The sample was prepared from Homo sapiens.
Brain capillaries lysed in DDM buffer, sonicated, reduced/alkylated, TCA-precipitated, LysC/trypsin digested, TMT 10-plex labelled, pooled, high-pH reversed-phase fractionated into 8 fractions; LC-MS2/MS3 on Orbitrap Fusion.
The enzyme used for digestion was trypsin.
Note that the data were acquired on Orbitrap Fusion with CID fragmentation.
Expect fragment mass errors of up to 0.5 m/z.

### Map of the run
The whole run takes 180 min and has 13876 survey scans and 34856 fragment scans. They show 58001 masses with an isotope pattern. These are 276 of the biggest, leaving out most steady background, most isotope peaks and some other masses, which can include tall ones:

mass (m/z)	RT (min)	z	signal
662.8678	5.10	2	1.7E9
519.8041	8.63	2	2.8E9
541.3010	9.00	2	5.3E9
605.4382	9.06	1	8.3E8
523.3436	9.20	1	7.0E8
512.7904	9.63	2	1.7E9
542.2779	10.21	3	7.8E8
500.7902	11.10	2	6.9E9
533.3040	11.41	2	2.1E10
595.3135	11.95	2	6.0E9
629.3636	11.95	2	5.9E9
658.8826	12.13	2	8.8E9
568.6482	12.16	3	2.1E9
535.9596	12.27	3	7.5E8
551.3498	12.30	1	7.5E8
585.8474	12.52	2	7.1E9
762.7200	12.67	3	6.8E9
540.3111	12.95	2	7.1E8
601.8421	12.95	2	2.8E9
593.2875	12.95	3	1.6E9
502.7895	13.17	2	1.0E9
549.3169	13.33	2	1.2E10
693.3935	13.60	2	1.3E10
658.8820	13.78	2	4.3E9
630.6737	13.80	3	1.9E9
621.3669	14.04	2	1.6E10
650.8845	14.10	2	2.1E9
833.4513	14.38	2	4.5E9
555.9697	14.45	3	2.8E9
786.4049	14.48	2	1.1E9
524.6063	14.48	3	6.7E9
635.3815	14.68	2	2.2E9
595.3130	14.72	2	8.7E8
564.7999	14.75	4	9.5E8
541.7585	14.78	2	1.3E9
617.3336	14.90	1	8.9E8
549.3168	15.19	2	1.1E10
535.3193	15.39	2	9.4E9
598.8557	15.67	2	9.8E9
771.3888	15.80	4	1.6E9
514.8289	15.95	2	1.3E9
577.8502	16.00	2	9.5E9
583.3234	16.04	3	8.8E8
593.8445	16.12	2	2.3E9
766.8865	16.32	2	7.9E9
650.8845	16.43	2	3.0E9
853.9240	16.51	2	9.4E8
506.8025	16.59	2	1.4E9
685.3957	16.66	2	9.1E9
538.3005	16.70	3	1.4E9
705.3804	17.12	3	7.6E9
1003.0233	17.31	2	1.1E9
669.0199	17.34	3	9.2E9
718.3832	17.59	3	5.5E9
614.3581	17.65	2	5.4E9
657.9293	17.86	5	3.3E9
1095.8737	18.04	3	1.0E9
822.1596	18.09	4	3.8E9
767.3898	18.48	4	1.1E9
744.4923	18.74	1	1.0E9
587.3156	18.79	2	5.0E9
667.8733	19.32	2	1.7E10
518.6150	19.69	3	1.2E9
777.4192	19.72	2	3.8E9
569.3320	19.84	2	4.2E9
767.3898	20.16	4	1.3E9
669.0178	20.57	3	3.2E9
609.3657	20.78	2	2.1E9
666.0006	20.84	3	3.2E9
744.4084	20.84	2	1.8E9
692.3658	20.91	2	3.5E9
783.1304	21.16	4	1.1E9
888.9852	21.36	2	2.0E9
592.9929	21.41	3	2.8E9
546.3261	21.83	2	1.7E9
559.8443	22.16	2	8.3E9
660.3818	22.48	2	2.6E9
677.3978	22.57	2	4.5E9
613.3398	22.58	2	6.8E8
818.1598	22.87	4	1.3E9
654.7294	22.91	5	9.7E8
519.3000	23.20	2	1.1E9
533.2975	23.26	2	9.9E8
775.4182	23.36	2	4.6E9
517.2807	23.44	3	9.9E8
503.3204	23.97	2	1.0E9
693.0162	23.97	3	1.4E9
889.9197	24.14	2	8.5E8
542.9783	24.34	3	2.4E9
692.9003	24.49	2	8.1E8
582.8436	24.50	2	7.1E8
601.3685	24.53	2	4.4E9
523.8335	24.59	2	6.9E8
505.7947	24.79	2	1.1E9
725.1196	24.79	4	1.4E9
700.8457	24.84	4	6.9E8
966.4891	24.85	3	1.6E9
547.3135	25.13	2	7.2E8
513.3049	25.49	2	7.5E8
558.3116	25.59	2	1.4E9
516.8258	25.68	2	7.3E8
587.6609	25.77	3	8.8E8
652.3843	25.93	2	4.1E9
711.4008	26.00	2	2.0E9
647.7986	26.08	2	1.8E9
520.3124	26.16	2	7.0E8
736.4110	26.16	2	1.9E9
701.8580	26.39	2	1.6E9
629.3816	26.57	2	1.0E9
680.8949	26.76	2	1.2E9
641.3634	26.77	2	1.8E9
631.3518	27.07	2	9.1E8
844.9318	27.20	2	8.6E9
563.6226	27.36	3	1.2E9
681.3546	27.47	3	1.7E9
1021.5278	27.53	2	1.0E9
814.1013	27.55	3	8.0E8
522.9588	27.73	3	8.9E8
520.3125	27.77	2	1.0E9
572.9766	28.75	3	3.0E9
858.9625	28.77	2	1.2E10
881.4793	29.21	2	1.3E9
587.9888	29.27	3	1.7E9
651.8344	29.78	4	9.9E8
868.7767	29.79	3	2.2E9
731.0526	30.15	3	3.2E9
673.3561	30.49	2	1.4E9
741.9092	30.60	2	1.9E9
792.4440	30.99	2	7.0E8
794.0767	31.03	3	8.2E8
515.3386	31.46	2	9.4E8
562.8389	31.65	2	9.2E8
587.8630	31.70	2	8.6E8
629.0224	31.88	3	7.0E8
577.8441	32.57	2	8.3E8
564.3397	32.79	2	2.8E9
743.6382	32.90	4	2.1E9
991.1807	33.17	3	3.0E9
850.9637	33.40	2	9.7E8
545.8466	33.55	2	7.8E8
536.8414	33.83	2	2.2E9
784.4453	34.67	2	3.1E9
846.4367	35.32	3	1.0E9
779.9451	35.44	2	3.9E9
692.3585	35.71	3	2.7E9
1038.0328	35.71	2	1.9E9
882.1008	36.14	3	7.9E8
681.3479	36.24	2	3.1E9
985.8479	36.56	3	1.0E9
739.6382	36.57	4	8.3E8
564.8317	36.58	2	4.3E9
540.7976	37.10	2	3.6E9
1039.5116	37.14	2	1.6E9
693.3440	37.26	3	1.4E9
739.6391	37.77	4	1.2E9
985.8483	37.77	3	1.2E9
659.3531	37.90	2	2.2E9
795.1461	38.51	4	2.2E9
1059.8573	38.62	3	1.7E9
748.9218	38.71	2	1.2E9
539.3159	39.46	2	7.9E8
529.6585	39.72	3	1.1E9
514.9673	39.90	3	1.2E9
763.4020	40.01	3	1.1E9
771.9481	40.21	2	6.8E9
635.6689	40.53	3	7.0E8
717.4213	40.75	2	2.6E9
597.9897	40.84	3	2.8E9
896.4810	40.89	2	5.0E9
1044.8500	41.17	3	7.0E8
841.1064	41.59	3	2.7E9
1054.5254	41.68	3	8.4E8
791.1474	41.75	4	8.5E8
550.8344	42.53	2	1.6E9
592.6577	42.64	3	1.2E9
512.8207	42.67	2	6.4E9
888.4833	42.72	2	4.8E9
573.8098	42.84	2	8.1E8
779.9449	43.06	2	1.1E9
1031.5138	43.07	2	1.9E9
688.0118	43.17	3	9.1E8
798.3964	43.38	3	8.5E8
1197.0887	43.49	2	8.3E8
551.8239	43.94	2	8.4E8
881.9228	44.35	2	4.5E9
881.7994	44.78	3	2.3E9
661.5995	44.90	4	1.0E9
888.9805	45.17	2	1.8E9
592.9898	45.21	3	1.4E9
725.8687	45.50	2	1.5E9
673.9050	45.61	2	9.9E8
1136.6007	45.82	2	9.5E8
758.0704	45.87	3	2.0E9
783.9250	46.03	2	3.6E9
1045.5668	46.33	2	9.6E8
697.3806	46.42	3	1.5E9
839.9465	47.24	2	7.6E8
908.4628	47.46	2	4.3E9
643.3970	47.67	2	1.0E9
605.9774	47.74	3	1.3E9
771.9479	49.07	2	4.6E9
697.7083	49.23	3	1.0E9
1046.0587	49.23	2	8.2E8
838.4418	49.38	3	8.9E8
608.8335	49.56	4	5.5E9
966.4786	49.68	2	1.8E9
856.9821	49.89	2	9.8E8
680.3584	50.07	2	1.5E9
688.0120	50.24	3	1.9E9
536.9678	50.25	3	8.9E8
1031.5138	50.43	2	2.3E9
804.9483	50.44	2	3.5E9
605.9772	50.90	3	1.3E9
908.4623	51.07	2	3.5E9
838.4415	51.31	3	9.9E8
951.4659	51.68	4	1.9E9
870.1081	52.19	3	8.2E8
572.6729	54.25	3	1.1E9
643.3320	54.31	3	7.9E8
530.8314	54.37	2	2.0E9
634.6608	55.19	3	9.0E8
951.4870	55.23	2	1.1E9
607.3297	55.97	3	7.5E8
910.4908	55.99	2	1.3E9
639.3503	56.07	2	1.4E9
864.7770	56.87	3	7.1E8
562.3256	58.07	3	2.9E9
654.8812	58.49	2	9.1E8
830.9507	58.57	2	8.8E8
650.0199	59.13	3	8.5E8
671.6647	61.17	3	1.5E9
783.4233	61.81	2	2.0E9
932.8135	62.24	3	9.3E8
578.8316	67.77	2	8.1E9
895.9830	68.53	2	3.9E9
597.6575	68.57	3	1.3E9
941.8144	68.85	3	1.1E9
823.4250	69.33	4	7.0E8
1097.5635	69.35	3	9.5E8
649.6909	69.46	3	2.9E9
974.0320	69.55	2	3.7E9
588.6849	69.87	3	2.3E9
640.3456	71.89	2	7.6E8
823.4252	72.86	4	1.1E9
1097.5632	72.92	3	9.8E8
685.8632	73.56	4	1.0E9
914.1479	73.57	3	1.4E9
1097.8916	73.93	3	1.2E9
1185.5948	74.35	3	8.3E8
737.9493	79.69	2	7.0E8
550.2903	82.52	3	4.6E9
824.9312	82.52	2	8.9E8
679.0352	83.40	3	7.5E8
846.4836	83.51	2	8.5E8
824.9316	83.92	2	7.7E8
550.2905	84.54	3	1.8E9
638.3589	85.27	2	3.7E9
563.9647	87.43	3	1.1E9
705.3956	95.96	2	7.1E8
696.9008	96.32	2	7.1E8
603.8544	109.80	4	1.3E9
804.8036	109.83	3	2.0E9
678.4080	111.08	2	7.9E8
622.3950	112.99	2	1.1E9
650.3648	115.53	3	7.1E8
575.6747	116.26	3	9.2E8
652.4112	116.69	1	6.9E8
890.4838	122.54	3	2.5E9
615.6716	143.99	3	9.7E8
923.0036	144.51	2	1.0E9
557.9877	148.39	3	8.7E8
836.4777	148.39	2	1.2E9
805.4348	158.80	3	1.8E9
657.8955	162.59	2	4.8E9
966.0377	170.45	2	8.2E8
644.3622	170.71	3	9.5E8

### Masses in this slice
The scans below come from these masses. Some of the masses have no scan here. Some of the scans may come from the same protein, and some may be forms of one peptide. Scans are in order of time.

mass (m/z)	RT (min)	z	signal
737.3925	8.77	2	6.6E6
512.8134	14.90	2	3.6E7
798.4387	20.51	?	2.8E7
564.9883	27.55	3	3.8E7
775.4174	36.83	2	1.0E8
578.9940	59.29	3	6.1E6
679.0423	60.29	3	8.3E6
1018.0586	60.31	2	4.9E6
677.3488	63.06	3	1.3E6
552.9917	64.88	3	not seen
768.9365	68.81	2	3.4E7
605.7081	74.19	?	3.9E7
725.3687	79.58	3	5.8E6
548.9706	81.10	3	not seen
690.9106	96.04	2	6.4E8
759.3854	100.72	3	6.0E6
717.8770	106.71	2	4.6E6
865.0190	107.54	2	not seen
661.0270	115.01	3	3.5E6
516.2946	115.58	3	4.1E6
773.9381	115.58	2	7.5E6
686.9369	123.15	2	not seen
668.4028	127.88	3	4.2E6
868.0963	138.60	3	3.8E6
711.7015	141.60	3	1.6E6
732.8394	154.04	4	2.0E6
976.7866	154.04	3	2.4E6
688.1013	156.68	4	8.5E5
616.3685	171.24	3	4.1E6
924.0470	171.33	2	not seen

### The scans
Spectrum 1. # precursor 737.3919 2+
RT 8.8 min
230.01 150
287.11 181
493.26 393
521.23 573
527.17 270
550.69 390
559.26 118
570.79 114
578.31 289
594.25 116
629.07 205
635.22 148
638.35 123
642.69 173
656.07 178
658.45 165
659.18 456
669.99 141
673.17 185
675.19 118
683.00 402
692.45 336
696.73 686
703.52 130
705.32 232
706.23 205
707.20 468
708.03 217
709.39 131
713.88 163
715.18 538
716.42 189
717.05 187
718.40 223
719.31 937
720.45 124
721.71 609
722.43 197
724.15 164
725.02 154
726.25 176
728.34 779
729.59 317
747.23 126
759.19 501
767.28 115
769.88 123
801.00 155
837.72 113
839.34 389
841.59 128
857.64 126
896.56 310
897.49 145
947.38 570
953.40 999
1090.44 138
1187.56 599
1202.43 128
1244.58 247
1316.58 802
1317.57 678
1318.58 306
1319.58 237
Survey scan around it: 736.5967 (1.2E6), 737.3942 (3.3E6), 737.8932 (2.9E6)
Annotation:
* 287.11 = b1
* 493.26 = a3
* 521.23 = b3
* 527.17 = y5
* 578.31 = b4
* 594.25 = y12 2+
* 635.22 = b5
* 728.34 = p-H2O 2+
* 839.34 = y8
* 896.56 = y9
* 897.49 = y9 13C
* 947.38 = b8
* 953.40 = y10
* 1090.44 = y11
* 1187.56 = y12
* 1202.43 = b11
Proposed sequence: [TMT6plex]-GPHGGPSQPTGPR, probability 99%
From: Protein bassoon (BSN, Q9UPA5)

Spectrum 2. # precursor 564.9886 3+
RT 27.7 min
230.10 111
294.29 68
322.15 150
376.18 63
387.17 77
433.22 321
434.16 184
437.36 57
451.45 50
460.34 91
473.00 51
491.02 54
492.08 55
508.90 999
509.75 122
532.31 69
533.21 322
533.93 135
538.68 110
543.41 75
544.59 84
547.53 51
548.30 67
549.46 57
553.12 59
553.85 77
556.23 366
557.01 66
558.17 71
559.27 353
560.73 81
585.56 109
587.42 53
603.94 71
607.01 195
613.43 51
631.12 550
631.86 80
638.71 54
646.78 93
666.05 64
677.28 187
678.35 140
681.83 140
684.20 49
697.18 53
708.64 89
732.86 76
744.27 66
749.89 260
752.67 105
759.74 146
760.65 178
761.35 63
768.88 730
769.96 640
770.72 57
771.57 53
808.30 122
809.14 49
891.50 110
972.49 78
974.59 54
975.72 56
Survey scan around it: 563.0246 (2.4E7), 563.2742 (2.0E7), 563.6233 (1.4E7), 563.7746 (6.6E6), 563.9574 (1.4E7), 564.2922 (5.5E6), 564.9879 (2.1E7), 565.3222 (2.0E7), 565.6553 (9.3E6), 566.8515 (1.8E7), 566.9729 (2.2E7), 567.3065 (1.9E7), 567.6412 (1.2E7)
Annotation:
* 294.29 = b1 2+
* 376.18 = y1
* 433.22 = y2
* 508.90 = b4 2+
* 548.30 = y3
* 553.85 = y7 2+
* 587.42 = b1
* 631.12 = b6 2+
* 677.28 = y4
Proposed sequence: [TMT6plex]-K[TMT6plex]WQDEDGK[TMT6plex], probability 90%
From: Large ribosomal subunit protein uL3 (RPL3, P39023)

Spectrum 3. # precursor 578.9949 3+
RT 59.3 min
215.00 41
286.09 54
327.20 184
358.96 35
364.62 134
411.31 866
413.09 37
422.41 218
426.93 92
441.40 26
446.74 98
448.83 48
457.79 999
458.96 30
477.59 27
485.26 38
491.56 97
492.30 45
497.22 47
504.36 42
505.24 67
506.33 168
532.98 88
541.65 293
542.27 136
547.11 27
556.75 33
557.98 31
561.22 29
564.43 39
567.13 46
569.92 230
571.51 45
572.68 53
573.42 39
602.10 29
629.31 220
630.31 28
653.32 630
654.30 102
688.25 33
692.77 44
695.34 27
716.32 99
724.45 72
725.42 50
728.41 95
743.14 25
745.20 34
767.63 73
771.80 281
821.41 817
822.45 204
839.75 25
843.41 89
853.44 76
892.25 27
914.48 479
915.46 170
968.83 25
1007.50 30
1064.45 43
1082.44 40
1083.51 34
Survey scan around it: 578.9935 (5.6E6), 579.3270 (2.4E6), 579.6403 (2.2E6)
Annotation:
* 327.20 = y7 2+
* 411.31 = y9 2+
* 422.41 = b7 2+
* 446.74 = y10 2+
* 457.79 = b8 2+
* 485.26 = y5
* 504.36 = y11 2+
* 506.33 = b9 2+
* 532.98 = b10-H2O 2+
* 541.65 = b10 2+
* 629.31 = b5
* 630.31 = b5 13C
* 653.32 = y7
* 654.30 = y7 13C
* 724.45 = y8
* 728.41 = b6
* 771.80 = b16-H2O 2+
* 821.41 = y9
* 822.45 = y9 13C
* 843.41 = b7
* 914.48 = b8
* 915.46 = b8 13C
* 1007.50 = y11
Proposed sequence: [TMT6plex]-ASAGLVDAPAPAPAAAR, probability 99%
From: Synapsin-2 (SYN2, Q92777)

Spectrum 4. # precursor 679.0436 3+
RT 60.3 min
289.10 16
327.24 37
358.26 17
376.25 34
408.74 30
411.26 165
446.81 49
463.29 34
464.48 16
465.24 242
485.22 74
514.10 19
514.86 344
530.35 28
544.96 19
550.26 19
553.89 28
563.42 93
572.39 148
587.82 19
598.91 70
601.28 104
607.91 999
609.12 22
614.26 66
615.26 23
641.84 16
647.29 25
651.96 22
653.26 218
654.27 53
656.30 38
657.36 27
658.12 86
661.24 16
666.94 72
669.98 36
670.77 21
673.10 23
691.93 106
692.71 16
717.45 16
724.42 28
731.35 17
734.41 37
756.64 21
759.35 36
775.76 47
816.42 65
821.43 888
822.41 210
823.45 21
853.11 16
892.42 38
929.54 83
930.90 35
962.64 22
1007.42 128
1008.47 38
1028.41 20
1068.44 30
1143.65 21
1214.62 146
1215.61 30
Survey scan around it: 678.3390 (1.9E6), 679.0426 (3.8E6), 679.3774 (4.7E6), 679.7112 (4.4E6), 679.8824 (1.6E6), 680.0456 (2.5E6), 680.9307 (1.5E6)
Relative to scan 3, this peptide measures about 300.15 Da heavier. Shared peaks include that scan's y5, y7, y7 2+, y8, y9, y9 2+, y10 2+ and y11. Moved by the same mass, divided by the ion's charge: that scan's b5 to 929.54 (b8 here), b6 to 1028.41 (b9 here), b7 to 1143.65 (b10 here), b7 2+ to 572.39 (b10 2+ here), b8 to 1214.62 (b11 here).
Annotation:
* 327.24 = y7 2+
* 411.26 = y9 2+
* 446.81 = y10 2+
* 465.24 = b8 2+
* 485.22 = y5
* 514.86 = b9 2+
* 530.35 = b3
* 553.89 = y12 2+
* 563.42 = b10-H2O 2+
* 572.39 = b10 2+
* 598.91 = b11-H2O 2+
* 601.28 = b4
* 607.91 = b11 2+
* 647.29 = b12-H2O 2+
* 653.26 = y7
* 654.27 = y7 13C
* 656.30 = b12 2+
* 691.93 = b13 2+
* 724.42 = y8
* 759.35 = b6
* 816.42 = b7
* 821.43 = y9
* 822.41 = y9 13C
* 892.42 = y10
* 929.54 = b8
* 930.90 = b19 2+
* 1007.42 = y11
* 1008.47 = y11 13C
* 1028.41 = b9
* 1143.65 = b10
* 1214.62 = b11
* 1215.61 = b11 13C
Proposed sequence: [TMT6plex]-QTAASAGLVDAPAPAPAAAR, probability 99%
From: Synapsin-2 (SYN2, Q92777)

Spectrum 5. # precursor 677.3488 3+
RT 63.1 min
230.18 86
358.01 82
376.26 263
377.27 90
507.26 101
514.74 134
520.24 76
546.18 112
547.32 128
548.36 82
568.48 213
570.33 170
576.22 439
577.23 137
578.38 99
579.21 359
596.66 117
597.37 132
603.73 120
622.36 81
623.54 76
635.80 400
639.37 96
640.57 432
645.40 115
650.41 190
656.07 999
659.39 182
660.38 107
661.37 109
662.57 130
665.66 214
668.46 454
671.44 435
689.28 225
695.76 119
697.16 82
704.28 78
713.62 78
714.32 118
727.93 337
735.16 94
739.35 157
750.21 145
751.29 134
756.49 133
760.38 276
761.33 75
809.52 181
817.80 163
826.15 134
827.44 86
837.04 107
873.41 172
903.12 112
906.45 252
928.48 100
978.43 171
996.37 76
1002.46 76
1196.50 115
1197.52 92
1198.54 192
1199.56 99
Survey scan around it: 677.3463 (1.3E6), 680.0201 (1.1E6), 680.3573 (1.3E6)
Annotation:
* 514.74 = b7 2+
* 570.33 = b8-H2O 2+
* 576.22 = y5
* 579.21 = b8 2+
* 635.80 = b9 2+
* 689.28 = y6
* 714.32 = b4
* 727.93 = b11 2+
* 756.49 = b12 2+
* 760.38 = y7
* 761.33 = y7 13C
* 827.44 = y15 2+ or b13-H2O 2+
* 873.41 = y8
* 928.48 = b15 2+
* 1002.46 = y9
Proposed sequence: [TMT6plex]-M[Oxidation]TVHEGQELALGC[Carbamidomethyl]LAR, probability 99%
From: Immunoglobulin superfamily member 8 (IGSF8, Q969P0)

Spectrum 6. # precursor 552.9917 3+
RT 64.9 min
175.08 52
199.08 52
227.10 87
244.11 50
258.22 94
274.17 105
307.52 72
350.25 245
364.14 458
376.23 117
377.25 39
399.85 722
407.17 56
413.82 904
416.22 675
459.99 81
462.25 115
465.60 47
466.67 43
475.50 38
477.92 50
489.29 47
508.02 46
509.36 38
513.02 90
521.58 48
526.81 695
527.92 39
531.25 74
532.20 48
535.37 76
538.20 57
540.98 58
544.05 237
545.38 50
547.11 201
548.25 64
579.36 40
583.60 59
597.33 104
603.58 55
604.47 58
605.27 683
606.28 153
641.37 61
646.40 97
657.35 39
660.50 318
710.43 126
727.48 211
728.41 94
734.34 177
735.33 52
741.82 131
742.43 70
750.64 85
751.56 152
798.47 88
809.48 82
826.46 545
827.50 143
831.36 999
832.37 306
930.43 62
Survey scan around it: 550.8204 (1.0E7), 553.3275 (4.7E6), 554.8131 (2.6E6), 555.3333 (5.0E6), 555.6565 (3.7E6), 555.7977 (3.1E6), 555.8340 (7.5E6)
Annotation:
* 175.08 = y1
* 258.22 = b2 2+
* 364.14 = b4 2+
* 407.17 = y7-H2O 2+
* 413.82 = b5 2+
* 416.22 = y7 2+
* 462.25 = b6 2+
* 465.60 = y8 2+
* 526.81 = b7 2+
* 531.25 = y4-NH3
* 547.11 = p-H2O 3+
* 597.33 = b3-NH3
* 605.27 = y5
* 606.28 = y5 13C
* 660.50 = b10 2+
* 710.43 = b4-NH3
* 727.48 = b4
* 728.41 = b4 13C
* 734.34 = y6
* 735.33 = y6 13C
* 741.82 = b11 2+
* 798.47 = a5
* 809.48 = b5-NH3
* 826.46 = b5
* 827.50 = b5 13C
* 831.36 = y7
* 832.37 = y7 13C
* 930.43 = y8
Proposed sequence: [TMT6plex]-REVLVPEGPLYR, probability 99%
From: Immunoglobulin superfamily member 8 (IGSF8, Q969P0)

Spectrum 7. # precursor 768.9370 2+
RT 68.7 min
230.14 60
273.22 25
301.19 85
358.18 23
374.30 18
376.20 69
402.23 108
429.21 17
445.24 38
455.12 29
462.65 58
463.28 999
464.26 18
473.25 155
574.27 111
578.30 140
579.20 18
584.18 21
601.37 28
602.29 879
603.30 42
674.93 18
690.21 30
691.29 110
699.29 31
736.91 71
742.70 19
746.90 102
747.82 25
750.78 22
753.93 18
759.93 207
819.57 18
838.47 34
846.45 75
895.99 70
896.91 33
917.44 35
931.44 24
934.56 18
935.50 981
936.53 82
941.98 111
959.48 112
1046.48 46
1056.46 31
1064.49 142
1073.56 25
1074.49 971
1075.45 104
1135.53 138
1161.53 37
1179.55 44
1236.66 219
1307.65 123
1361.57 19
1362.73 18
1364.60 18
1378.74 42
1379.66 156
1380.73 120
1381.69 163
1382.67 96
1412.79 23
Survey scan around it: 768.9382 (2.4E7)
Annotation:
* 273.22 = a1
* 301.19 = b1
* 358.18 = y1-H2O
* 374.30 = a2
* 376.20 = y1
* 402.23 = b2
* 455.12 = b3-H2O
* 463.28 = y2
* 464.26 = y2 13C
* 473.25 = b3
* 574.27 = a4
* 578.30 = y3
* 579.20 = y3 13C
* 584.18 = b4-H2O
* 602.29 = b4
* 603.30 = b4 13C
* 691.29 = y4
* 699.29 = b5
* 759.93 = p-H2O 2+
* 838.47 = y5
* 846.45 = b6
* 917.44 = y6-H2O
* 931.44 = a7
* 935.50 = y6
* 936.53 = y6 13C
* 959.48 = b7
* 1056.46 = b8-H2O
* 1064.49 = y7
* 1074.49 = b8
* 1075.45 = b8 13C
* 1135.53 = y8
* 1161.53 = b9
* 1236.66 = y9
Proposed sequence: [TMT6plex]-ATAEPFIDSK[TMT6plex], probability 99%
From: Synapsin-2 (SYN2, Q92777)

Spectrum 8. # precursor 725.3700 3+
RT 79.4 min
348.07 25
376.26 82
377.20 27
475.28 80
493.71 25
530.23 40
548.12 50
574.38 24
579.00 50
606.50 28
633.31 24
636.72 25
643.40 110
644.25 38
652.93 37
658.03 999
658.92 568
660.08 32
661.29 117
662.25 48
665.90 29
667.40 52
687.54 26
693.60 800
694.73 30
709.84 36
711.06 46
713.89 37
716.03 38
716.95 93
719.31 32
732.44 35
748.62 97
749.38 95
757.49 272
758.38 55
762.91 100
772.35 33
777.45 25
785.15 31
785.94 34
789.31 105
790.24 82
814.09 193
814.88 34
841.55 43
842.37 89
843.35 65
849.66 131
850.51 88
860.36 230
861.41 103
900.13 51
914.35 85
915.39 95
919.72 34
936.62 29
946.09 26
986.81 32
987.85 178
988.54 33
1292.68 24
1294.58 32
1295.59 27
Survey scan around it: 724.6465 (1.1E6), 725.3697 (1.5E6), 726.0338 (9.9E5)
Annotation:
* 348.07 = b3
* 376.26 = y1
* 377.20 = y1 13C
* 475.28 = y2
* 493.71 = y6 2+
* 530.23 = b5-H2O
* 548.12 = b5
* 633.31 = a6
* 658.03 = y9 2+
* 661.29 = b6
* 662.25 = b6 13C
* 693.60 = y10 2+
* 757.49 = y11 2+
* 772.35 = b7-NH3
* 789.31 = b7
* 814.09 = y12 2+
* 842.37 = b8-H2O
* 849.66 = y13 2+
* 860.36 = b8
* 861.41 = b8 13C
* 914.35 = y14 2+
* 987.85 = y15 2+
Proposed sequence: TVFEALQAPAC[Carbamidomethyl]HENMVK[TMT6plex], probability 99%
From: AP-2 complex subunit alpha-1 (AP2A1, O95782)

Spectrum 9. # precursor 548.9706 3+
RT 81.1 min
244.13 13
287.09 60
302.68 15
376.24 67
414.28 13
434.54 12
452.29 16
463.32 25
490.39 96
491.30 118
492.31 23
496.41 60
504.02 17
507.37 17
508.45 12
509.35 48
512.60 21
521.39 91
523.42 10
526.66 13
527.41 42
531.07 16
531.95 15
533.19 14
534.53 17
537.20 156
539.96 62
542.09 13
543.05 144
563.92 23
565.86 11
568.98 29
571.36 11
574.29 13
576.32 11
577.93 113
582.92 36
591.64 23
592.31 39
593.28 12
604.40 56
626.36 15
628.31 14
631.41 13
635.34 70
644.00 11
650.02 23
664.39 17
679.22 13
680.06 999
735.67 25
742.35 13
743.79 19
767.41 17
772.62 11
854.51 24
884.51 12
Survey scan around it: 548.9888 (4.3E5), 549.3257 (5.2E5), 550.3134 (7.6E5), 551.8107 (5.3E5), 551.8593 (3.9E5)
Annotation:
* 287.09 = b3
* 376.24 = y1
* 490.39 = y10-H2O 3+
* 491.30 = y2
* 492.31 = y2 13C
* 496.41 = y10 3+
* 521.39 = b9 2+
* 543.05 = p-H2O 3+
* 568.98 = b10-H2O 2+
* 577.93 = b10 2+
* 604.40 = y3
* 635.34 = b11 2+
* 680.06 = y9 2+
Proposed sequence: TGQPMIHIYLDK[TMT6plex], probability 99%
From: RNA-binding protein EWS (EWSR1, Q01844)

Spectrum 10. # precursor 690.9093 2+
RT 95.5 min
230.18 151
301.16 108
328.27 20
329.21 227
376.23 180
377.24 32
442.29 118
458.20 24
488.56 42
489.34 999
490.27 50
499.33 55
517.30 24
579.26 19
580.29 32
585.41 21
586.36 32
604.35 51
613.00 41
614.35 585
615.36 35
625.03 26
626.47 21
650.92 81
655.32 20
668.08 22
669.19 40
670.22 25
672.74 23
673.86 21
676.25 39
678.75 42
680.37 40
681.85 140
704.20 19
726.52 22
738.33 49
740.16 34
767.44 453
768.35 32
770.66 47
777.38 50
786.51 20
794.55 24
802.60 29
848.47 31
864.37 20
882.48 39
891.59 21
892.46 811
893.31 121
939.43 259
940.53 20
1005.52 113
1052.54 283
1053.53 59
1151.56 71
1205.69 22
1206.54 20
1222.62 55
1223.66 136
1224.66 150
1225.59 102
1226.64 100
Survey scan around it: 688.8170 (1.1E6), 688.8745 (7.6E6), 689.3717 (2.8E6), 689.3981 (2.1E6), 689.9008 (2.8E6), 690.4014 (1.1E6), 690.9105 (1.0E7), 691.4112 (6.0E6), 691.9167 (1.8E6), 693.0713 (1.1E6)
Annotation:
* 301.16 = a1
* 329.21 = b1
* 376.23 = y1
* 377.24 = y1 13C
* 442.29 = b2
* 489.34 = y2
* 490.27 = y2 13C
* 499.33 = b3
* 604.35 = y3
* 614.35 = b4
* 615.36 = b4 13C
* 681.85 = p-H2O 2+
* 767.44 = y4
* 768.35 = y4 13C
* 777.38 = b5
* 882.48 = y5
* 892.46 = b6
* 893.31 = b6 13C
* 939.43 = y6
* 940.53 = y6 13C
* 1005.52 = b7
* 1052.54 = y7
* 1053.53 = y7 13C
Proposed sequence: [TMT6plex]-VLGDYDIK[TMT6plex], probability 99%
From: Synapsin-2 (SYN2, Q92777)

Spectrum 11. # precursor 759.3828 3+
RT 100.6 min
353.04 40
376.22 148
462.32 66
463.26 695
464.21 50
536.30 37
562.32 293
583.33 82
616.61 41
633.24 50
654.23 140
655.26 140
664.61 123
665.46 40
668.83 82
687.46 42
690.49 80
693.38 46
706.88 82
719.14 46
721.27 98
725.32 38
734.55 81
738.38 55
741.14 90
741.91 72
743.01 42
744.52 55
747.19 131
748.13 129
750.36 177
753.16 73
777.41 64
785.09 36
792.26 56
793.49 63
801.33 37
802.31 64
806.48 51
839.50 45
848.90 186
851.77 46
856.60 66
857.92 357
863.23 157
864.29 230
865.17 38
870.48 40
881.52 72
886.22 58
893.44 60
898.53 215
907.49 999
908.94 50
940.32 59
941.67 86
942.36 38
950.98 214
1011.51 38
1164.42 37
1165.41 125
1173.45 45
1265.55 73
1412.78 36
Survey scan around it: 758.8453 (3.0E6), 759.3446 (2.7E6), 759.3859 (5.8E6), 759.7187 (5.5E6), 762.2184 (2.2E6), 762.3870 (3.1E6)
Annotation:
* 376.22 = y1
* 463.26 = y2
* 464.21 = y2 13C
* 562.32 = y3
* 633.24 = b11 2+
* 668.83 = y10 2+
* 690.49 = y4
* 706.88 = b12 2+
* 750.36 = b13 2+
* 777.41 = y5
* 848.90 = b15-H2O 2+
* 857.92 = b15 2+
* 898.53 = b16-H2O 2+
* 907.49 = b16 2+
* 950.98 = b17 2+
* 1011.51 = y7
* 1265.55 = b11
Proposed sequence: C[Carbamidomethyl]HVEVVDTPDIFSSQVSK[TMT6plex], probability 99%
From: GTPase IMAP family member 1 (GIMAP1, Q8WWP7)

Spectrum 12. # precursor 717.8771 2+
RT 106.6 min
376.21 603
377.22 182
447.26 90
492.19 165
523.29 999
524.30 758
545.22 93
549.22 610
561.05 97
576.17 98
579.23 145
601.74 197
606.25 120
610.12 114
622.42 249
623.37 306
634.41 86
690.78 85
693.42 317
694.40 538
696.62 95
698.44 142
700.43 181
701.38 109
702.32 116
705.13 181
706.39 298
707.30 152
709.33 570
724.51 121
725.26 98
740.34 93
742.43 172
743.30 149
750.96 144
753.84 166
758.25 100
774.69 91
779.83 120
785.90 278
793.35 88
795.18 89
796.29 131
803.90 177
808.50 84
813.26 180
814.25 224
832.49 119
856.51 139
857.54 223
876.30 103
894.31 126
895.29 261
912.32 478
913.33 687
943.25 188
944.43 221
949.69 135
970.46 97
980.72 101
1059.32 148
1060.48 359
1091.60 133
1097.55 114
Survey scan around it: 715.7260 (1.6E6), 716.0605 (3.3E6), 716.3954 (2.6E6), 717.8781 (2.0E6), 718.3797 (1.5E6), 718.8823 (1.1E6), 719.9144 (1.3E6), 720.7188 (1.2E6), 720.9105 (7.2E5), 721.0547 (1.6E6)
Annotation:
* 376.21 = y1
* 377.22 = y1 13C
* 492.19 = b4
* 523.29 = y2
* 579.23 = b5
* 622.42 = y3
* 693.42 = y4
* 725.26 = b6-NH3
* 796.29 = b7-NH3
* 813.26 = b7
* 856.51 = y5
* 894.31 = b8-H2O
* 895.29 = b8-NH3
* 912.32 = b8
Proposed sequence: DTQFSYAVFK[TMT6plex], probability 99%
From: Immunoglobulin superfamily member 8 (IGSF8, Q969P0)

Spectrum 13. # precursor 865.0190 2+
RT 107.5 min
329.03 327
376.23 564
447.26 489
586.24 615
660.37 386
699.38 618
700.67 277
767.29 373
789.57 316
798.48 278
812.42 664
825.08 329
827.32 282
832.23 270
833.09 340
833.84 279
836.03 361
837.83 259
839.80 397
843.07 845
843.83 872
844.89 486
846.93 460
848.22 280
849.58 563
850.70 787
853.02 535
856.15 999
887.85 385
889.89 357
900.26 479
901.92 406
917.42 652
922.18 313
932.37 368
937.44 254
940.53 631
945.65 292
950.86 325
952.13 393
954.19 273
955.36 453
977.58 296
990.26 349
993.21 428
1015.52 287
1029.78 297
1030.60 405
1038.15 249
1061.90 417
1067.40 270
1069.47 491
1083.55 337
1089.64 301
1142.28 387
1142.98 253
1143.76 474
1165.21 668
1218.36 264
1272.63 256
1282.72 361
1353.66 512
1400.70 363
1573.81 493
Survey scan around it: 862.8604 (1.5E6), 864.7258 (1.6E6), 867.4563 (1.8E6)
Annotation:
* 329.03 = b1
* 376.23 = y1
* 447.26 = y2
* 586.24 = b3
* 660.37 = y4
* 699.38 = b4
* 700.67 = y10 2+
* 789.57 = y5
* 812.42 = b5
* 856.15 = p-H2O 2+
* 917.42 = y6
* 940.53 = b6
* 1030.60 = y7
* 1069.47 = b7
* 1143.76 = y8
* 1272.63 = y9
* 1282.72 = b9
* 1353.66 = b10
* 1400.70 = y10
Proposed sequence: [TMT6plex]-VQELIQENVAK[TMT6plex], probability 99%
From: Myotubularin-related protein 13 (SBF2, Q86WG5)

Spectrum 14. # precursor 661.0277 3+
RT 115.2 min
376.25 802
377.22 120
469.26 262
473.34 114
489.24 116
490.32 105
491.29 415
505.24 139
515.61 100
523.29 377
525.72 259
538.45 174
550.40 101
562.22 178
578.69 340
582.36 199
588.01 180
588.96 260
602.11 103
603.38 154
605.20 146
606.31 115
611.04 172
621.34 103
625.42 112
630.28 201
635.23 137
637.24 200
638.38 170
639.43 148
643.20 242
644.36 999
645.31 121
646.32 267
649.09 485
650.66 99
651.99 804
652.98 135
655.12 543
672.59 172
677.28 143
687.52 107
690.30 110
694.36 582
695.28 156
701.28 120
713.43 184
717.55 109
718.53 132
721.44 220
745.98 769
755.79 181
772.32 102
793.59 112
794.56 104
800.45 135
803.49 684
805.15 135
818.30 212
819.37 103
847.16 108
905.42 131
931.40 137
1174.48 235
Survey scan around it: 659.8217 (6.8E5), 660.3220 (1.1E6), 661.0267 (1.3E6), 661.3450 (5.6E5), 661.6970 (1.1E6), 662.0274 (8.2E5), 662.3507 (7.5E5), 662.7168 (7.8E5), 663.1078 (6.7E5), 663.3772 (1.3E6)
Annotation:
* 376.25 = y1
* 377.22 = y1 13C
* 491.29 = y2
* 538.45 = b8 2+
* 562.22 = y3
* 588.96 = b9 2+
* 646.32 = b10 2+ or b4-H2O
* 655.12 = p-H2O 3+
* 690.30 = y4
* 745.98 = b12 2+
* 803.49 = b13 2+
* 905.42 = b6
Proposed sequence: [TMT6plex]-AFSEIQGLTDQADK[TMT6plex], probability 90%
From: MAX gene-associated protein (MGA, Q8IWI9)

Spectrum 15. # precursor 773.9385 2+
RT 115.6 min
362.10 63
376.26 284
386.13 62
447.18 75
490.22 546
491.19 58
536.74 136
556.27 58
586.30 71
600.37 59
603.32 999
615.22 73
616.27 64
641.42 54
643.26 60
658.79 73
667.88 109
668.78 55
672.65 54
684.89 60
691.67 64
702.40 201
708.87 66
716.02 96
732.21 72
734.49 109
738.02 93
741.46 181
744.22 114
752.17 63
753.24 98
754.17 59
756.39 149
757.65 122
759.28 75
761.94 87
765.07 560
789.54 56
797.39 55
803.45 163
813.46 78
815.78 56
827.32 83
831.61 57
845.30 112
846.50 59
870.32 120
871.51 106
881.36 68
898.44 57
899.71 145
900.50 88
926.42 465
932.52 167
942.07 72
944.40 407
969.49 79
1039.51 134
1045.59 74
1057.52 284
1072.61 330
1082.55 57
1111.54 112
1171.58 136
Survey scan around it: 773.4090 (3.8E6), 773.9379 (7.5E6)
Annotation:
* 376.26 = y1
* 490.22 = y2
* 491.19 = y2 13C
* 586.30 = y3-NH3
* 603.32 = y3
* 615.22 = b5
* 667.88 = y9 2+
* 702.40 = y4
* 744.22 = b6
* 765.07 = p-H2O 2+
* 803.45 = y5
* 827.32 = b7-H2O
* 845.30 = b7
* 846.50 = b7 13C
* 926.42 = b8-H2O
* 932.52 = y6
* 944.40 = b8
* 1039.51 = b9-H2O
* 1045.59 = y7
* 1057.52 = b9
* 1171.58 = b10
Proposed sequence: LVEC[Carbamidomethyl]LETVLNK[TMT6plex], probability 99%
From: AP-2 complex subunit alpha-1 (AP2A1, O95782)

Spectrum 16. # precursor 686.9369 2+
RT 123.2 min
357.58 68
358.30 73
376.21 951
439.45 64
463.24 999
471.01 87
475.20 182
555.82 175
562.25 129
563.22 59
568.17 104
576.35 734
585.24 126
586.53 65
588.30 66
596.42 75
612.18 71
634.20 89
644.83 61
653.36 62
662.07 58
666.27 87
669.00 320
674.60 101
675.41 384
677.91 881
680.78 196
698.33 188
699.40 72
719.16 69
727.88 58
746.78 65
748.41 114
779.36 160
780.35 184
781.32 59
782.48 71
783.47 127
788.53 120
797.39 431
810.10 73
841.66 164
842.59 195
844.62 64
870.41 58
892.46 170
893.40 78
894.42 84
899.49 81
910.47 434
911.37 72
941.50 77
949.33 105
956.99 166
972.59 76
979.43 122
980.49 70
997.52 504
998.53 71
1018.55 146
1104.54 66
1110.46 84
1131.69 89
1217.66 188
Annotation:
* 376.21 = y1
* 463.24 = y2
* 568.17 = b5-NH3
* 576.35 = y3
* 585.24 = b5
* 675.41 = y4
* 677.91 = p-H2O 2+
* 698.33 = b6
* 699.40 = b6 13C
* 779.36 = b7-H2O
* 780.35 = b7-NH3
* 781.32 = b7-NH3 13C
* 788.53 = y5
* 797.39 = b7
* 892.46 = b8-H2O
* 899.49 = y6-H2O
* 910.47 = b8
* 911.37 = b8 13C
* 979.43 = b9-H2O
* 997.52 = b9
* 998.53 = b9 13C
* 1018.55 = y7
* 1131.69 = y8
Proposed sequence: QLITELVISK[TMT6plex], probability 99%
From: Synapsin-2 (SYN2, Q92777)

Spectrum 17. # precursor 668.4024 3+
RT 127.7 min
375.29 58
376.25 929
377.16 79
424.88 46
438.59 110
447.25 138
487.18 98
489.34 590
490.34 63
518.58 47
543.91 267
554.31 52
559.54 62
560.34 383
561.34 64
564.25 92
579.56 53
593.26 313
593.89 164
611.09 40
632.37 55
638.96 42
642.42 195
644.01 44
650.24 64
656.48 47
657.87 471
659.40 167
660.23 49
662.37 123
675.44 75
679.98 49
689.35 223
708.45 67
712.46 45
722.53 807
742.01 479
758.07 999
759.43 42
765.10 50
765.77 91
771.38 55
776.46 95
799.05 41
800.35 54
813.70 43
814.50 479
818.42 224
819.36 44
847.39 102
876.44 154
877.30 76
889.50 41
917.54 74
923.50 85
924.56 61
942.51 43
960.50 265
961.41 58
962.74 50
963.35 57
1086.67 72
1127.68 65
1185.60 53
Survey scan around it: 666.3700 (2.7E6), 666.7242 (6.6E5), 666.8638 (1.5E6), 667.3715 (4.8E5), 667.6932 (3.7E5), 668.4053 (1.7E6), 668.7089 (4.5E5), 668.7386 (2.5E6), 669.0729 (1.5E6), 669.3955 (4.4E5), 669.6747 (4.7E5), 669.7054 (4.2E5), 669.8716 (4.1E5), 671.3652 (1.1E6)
Annotation:
* 376.25 = y1
* 377.16 = y1 13C
* 438.59 = b5 2+
* 487.18 = b6 2+
* 489.34 = y2
* 490.34 = y2 13C
* 543.91 = b7 2+
* 560.34 = y3
* 561.34 = y3 13C
* 564.25 = y8 2+
* 593.26 = b8 2+
* 657.87 = b9 2+
* 662.37 = p-H2O 3+
* 689.35 = y4
* 722.53 = b10 2+
* 758.07 = b11 2+
* 759.43 = b4-H2O
* 814.50 = b12 2+
* 818.42 = y5
* 819.36 = y5 13C
* 876.44 = b5
* 877.30 = b5 13C
* 917.54 = y6
* 1086.67 = b7
* 1127.68 = y8
* 1185.60 = b8
Proposed sequence: [TMT6plex]-RVEYVPLVEEALK[TMT6plex], probability 99%
From: Acyl-CoA synthetase short-chain family member 3, mitochondrial (ACSS3, Q9H6R3)

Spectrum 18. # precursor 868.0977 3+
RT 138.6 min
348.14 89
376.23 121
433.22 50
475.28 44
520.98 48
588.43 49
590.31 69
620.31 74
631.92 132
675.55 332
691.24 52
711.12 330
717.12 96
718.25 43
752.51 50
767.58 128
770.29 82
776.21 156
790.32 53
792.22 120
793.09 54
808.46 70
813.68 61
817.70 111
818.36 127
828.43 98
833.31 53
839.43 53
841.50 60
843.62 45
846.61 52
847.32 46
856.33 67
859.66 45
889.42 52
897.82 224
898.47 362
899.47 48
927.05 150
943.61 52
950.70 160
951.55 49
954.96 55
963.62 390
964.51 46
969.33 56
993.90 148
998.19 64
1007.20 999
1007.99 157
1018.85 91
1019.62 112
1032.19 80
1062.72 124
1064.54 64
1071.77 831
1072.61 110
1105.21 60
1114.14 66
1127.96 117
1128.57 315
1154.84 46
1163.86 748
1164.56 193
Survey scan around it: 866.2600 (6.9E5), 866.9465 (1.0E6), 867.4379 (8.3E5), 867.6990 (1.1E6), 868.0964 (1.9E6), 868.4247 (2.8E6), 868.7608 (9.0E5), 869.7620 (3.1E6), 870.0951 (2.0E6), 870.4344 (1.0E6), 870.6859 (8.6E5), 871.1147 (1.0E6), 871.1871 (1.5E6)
Annotation:
* 348.14 = b3
* 376.23 = y1
* 475.28 = y2
* 588.43 = y8 2+
* 590.31 = b5
* 631.92 = y9 2+
* 675.55 = y4 or y10 2+
* 711.12 = y11 2+
* 767.58 = y12 2+
* 776.21 = y19 3+
* 790.32 = b7-H2O
* 808.46 = b7
* 818.36 = y13 2+
* 897.82 = y14 2+
* 963.62 = y15 2+
* 1007.20 = y16 2+
* 1062.72 = y17-H2O 2+
* 1064.54 = b19 2+
* 1071.77 = y17 2+
* 1114.14 = b20 2+
* 1127.96 = y18 2+
* 1163.86 = y19 2+
* 1164.56 = b10-H2O
Proposed sequence: YLALESMC[Carbamidomethyl]TLASSEFSHEAVK[TMT6plex], probability 99%
From: AP-2 complex subunit alpha-1 (AP2A1, O95782) (or a close relative)

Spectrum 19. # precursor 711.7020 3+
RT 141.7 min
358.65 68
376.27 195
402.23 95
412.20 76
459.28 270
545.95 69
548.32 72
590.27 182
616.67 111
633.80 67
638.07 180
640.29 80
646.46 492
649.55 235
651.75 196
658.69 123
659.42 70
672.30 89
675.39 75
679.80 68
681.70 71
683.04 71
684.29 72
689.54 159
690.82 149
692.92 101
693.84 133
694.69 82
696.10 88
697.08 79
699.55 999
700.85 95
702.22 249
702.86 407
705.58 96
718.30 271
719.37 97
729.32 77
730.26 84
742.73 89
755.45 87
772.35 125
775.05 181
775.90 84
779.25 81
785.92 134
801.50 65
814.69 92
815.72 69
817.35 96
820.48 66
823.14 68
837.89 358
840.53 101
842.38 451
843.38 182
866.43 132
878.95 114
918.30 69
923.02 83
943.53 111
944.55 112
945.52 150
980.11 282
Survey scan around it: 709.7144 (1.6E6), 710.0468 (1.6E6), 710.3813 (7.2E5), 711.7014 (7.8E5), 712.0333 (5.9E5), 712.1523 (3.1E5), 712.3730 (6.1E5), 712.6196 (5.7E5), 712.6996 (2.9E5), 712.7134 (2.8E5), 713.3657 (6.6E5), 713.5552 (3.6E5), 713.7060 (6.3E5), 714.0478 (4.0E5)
Annotation:
* 402.23 = y3
* 412.20 = b2-H2O
* 459.28 = y4
* 590.27 = y5
* 646.46 = y11 2+
* 699.55 = b11-H2O 2+
* 702.86 = y12 2+
* 718.30 = y6
* 719.37 = y6 13C
* 729.32 = b5
* 772.35 = b12 2+
* 817.35 = y7
* 837.89 = b13 2+
* 842.38 = b6
* 843.38 = b6 13C
* 866.43 = b14 2+
* 918.30 = y8
* 980.11 = b16 2+
Proposed sequence: [TMT6plex]-EAPDSLPEFTVQMGNLR, probability 99%
From: Plexin-B1 (PLXNB1, O43157)

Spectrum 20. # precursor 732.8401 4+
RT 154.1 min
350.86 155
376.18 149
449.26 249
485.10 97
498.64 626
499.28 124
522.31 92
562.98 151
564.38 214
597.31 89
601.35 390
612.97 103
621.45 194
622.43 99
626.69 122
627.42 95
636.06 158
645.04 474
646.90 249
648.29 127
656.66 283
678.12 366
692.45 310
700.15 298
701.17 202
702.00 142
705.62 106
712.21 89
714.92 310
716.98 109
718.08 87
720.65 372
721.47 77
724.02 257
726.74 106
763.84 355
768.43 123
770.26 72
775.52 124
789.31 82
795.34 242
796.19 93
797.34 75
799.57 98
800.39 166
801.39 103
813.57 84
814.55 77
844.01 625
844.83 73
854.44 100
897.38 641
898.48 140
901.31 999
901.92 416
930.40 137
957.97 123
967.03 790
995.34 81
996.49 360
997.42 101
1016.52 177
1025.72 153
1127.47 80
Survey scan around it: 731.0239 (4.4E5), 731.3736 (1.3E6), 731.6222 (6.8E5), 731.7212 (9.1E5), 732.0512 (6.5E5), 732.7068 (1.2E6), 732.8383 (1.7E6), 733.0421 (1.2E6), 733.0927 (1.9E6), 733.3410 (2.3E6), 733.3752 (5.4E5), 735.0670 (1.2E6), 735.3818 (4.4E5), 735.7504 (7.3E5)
Annotation:
* 601.35 = y15 3+
* 621.45 = b3
* 622.43 = b3 13C
* 645.04 = y16 3+
* 646.90 = y11 2+
* 678.12 = y17 3+
* 720.65 = y12 2+
* 763.84 = y13 2+
* 768.43 = b4
* 770.26 = y19 3+
* 844.01 = y14 2+
* 897.38 = b5
* 898.48 = b5 13C
* 901.31 = y15 2+
* 967.03 = y16 2+
* 996.49 = b6
* 997.42 = b6 13C
* 1016.52 = y17 2+
* 1127.47 = b7
Proposed sequence: [TMT6plex]-DYIFEVMDC[Carbamidomethyl]SM[Oxidation]PLIGEHQVEDR, probability 90%
From: Synapsin-2 (SYN2, Q92777)

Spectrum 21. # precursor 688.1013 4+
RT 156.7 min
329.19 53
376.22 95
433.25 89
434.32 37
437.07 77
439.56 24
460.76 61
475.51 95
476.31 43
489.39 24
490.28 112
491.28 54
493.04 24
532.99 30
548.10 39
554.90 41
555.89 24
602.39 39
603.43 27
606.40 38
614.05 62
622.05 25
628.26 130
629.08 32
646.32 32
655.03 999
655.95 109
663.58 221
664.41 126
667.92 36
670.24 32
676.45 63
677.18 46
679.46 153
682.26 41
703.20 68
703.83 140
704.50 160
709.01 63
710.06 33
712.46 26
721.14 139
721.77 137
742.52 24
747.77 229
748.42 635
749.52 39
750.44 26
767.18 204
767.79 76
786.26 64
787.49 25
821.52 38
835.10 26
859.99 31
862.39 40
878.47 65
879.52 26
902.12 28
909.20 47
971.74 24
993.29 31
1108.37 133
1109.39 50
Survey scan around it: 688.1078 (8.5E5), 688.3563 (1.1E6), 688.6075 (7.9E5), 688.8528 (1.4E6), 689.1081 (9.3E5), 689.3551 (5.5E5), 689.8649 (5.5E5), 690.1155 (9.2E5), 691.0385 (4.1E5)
Annotation:
* 329.19 = b1
* 376.22 = y1
* 489.39 = y2
* 602.39 = b4
* 628.26 = b9 2+
* 655.03 = y9 2+
* 721.14 = b11 2+
* 747.77 = y11 2+
* 821.52 = y12 2+
* 878.47 = b6
* 879.52 = b6 13C
* 993.29 = b7
* 1108.37 = b8
* 1109.39 = b8 13C
Proposed sequence: [TMT6plex]-VTGDFEDDFDAPFNPHLNLK[TMT6plex], probability 99%
From: Rho GTPase-activating protein SYDE1 (SYDE1, Q6ZW31)

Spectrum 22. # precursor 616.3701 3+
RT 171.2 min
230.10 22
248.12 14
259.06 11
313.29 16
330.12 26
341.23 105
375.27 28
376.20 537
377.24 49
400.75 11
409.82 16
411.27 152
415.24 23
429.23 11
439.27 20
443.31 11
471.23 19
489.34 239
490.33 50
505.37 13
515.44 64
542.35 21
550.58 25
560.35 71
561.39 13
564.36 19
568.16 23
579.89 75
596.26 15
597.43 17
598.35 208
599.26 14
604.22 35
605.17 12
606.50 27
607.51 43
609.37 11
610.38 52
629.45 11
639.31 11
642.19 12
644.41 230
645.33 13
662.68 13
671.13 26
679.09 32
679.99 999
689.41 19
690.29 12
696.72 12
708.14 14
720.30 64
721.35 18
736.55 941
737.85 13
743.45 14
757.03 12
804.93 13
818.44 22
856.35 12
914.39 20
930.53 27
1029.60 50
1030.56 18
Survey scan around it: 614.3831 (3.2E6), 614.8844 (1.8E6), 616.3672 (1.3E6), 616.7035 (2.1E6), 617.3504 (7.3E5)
Relative to scan 17, the neutral mass is about 156.10 Da lighter. The peaks in common include that scan's y1, y2, y3 and y5. Moved by the same mass, divided by the ion's charge: that scan's b5 to 720.30 (b4 here), b7 to 930.53 (b6 here), b8 to 1029.60 (b7 here), b8 2+ to 515.44 (b7 2+ here), b9 2+ to 579.89 (b8 2+ here).
Annotation:
* 376.20 = y1
* 377.24 = y1 13C
* 489.34 = y2
* 490.33 = y2 13C
* 515.44 = b7 2+
* 542.35 = y3-H2O
* 560.35 = y3
* 561.39 = y3 13C
* 579.89 = b8 2+
* 610.38 = p-H2O 3+
* 644.41 = b9 2+
* 679.99 = b10 2+
* 720.30 = b4
* 721.35 = b4 13C
* 736.55 = b11 2+
* 818.44 = y5
* 930.53 = b6
* 1029.60 = b7
Proposed sequence: [TMT6plex]-VEYVPLVEEALK[TMT6plex], probability 99%
From: Acyl-CoA synthetase short-chain family member 3, mitochondrial (ACSS3, Q9H6R3)

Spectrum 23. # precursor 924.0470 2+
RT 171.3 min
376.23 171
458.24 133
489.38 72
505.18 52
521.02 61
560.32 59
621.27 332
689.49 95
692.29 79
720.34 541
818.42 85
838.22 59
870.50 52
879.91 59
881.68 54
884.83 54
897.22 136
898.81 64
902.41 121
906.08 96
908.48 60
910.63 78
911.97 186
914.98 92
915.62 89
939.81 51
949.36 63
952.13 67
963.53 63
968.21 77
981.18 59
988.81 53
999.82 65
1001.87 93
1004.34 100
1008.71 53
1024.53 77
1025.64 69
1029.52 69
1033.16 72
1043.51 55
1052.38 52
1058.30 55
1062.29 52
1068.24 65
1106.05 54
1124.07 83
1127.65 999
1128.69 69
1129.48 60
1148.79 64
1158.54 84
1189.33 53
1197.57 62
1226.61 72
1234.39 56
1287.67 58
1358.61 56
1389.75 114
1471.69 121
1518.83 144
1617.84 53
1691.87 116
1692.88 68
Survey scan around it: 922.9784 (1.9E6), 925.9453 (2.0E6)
Same neutral mass as scan 22, at another charge and at about the same time. The peaks in common include scan 22's b4, b7, y1, y2, y3 and y5.
Annotation:
* 376.23 = y1
* 458.24 = b2
* 489.38 = y2
* 560.32 = y3
* 621.27 = b3
* 689.49 = y4
* 692.29 = a4
* 720.34 = b4
* 818.42 = y5
* 902.41 = a6
* 914.98 = p-H2O 2+
* 1029.52 = b7
* 1127.65 = y8
* 1128.69 = y8 13C
* 1158.54 = b8
* 1226.61 = y9
* 1287.67 = b9
* 1358.61 = b10
* 1389.75 = y10
* 1471.69 = b11
* 1518.83 = y11
Proposed sequence: [TMT6plex]-VEYVPLVEEALK[TMT6plex], probability 99%
From: Acyl-CoA synthetase short-chain family member 3, mitochondrial (ACSS3, Q9H6R3)

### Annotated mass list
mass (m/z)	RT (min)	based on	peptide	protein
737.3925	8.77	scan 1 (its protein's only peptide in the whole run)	[TMT6plex]-GPHGGPSQPTGPR	BSN (rests on one peptide)
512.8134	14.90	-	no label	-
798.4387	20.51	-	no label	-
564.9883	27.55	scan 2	[TMT6plex]-K[TMT6plex]WQDEDGK[TMT6plex]	RPL3
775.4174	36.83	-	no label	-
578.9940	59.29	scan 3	[TMT6plex]-ASAGLVDAPAPAPAAAR	SYN2
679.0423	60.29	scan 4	[TMT6plex]-QTAASAGLVDAPAPAPAAAR	SYN2
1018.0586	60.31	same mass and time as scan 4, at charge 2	[TMT6plex]-QTAASAGLVDAPAPAPAAAR	SYN2
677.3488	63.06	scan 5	[TMT6plex]-M[Oxidation]TVHEGQELALGC[Carbamidomethyl]LAR	IGSF8
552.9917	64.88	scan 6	[TMT6plex]-REVLVPEGPLYR	IGSF8
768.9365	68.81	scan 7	[TMT6plex]-ATAEPFIDSK[TMT6plex]	SYN2
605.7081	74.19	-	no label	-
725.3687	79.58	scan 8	TVFEALQAPAC[Carbamidomethyl]HENMVK[TMT6plex]	AP2A1
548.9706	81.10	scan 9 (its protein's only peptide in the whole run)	TGQPMIHIYLDK[TMT6plex]	EWSR1 (rests on one peptide)
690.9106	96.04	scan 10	[TMT6plex]-VLGDYDIK[TMT6plex]	SYN2
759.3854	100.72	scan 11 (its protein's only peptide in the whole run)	C[Carbamidomethyl]HVEVVDTPDIFSSQVSK[TMT6plex]	GIMAP1 (rests on one peptide)
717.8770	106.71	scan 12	DTQFSYAVFK[TMT6plex]	IGSF8
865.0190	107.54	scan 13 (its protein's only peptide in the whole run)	[TMT6plex]-VQELIQENVAK[TMT6plex]	SBF2 (rests on one peptide)
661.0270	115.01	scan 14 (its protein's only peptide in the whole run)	[TMT6plex]-AFSEIQGLTDQADK[TMT6plex]	MGA (rests on one peptide)
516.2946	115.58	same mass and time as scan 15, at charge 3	LVEC[Carbamidomethyl]LETVLNK[TMT6plex]	AP2A1
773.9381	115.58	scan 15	LVEC[Carbamidomethyl]LETVLNK[TMT6plex]	AP2A1
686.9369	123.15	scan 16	QLITELVISK[TMT6plex]	SYN2
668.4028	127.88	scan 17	[TMT6plex]-RVEYVPLVEEALK[TMT6plex]	ACSS3
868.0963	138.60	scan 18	YLALESMC[Carbamidomethyl]TLASSEFSHEAVK[TMT6plex]	AP2A1 (or a close relative)
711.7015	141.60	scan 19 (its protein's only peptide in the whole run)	[TMT6plex]-EAPDSLPEFTVQMGNLR	PLXNB1 (rests on one peptide)
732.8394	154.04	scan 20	[TMT6plex]-DYIFEVMDC[Carbamidomethyl]SM[Oxidation]PLIGEHQVEDR	SYN2
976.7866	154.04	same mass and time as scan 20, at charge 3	[TMT6plex]-DYIFEVMDC[Carbamidomethyl]SM[Oxidation]PLIGEHQVEDR	SYN2
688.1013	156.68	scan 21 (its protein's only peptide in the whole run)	[TMT6plex]-VTGDFEDDFDAPFNPHLNLK[TMT6plex]	SYDE1 (rests on one peptide)
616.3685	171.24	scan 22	[TMT6plex]-VEYVPLVEEALK[TMT6plex]	ACSS3
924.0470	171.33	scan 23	[TMT6plex]-VEYVPLVEEALK[TMT6plex]	ACSS3

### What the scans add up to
- Scans 3, 4, 7, 10, 16 and 20: 6 peptides of Synapsin-2 (SYN2, Q92777). These scans cover residues 92-111, 135-142, 302-311 and 382-413 of its 582 residues.
- Scans 5, 6 and 12: 3 peptides of Immunoglobulin superfamily member 8 (IGSF8, Q969P0). These scans cover residues 28-39, 83-92 and 174-189 of its 613 residues.
- Scans 8, 15 and 18: 3 peptides of AP-2 complex subunit alpha-1 (AP2A1, O95782). These scans cover residues 280-290, 347-367 and 482-498 of its 977 residues. 1 of the peptides could also come from a close relative.
- Scans 17, 22 and 23: 2 peptides of Acyl-CoA synthetase short-chain family member 3, mitochondrial (ACSS3, Q9H6R3). These scans cover residues 231-243 of its 686 residues.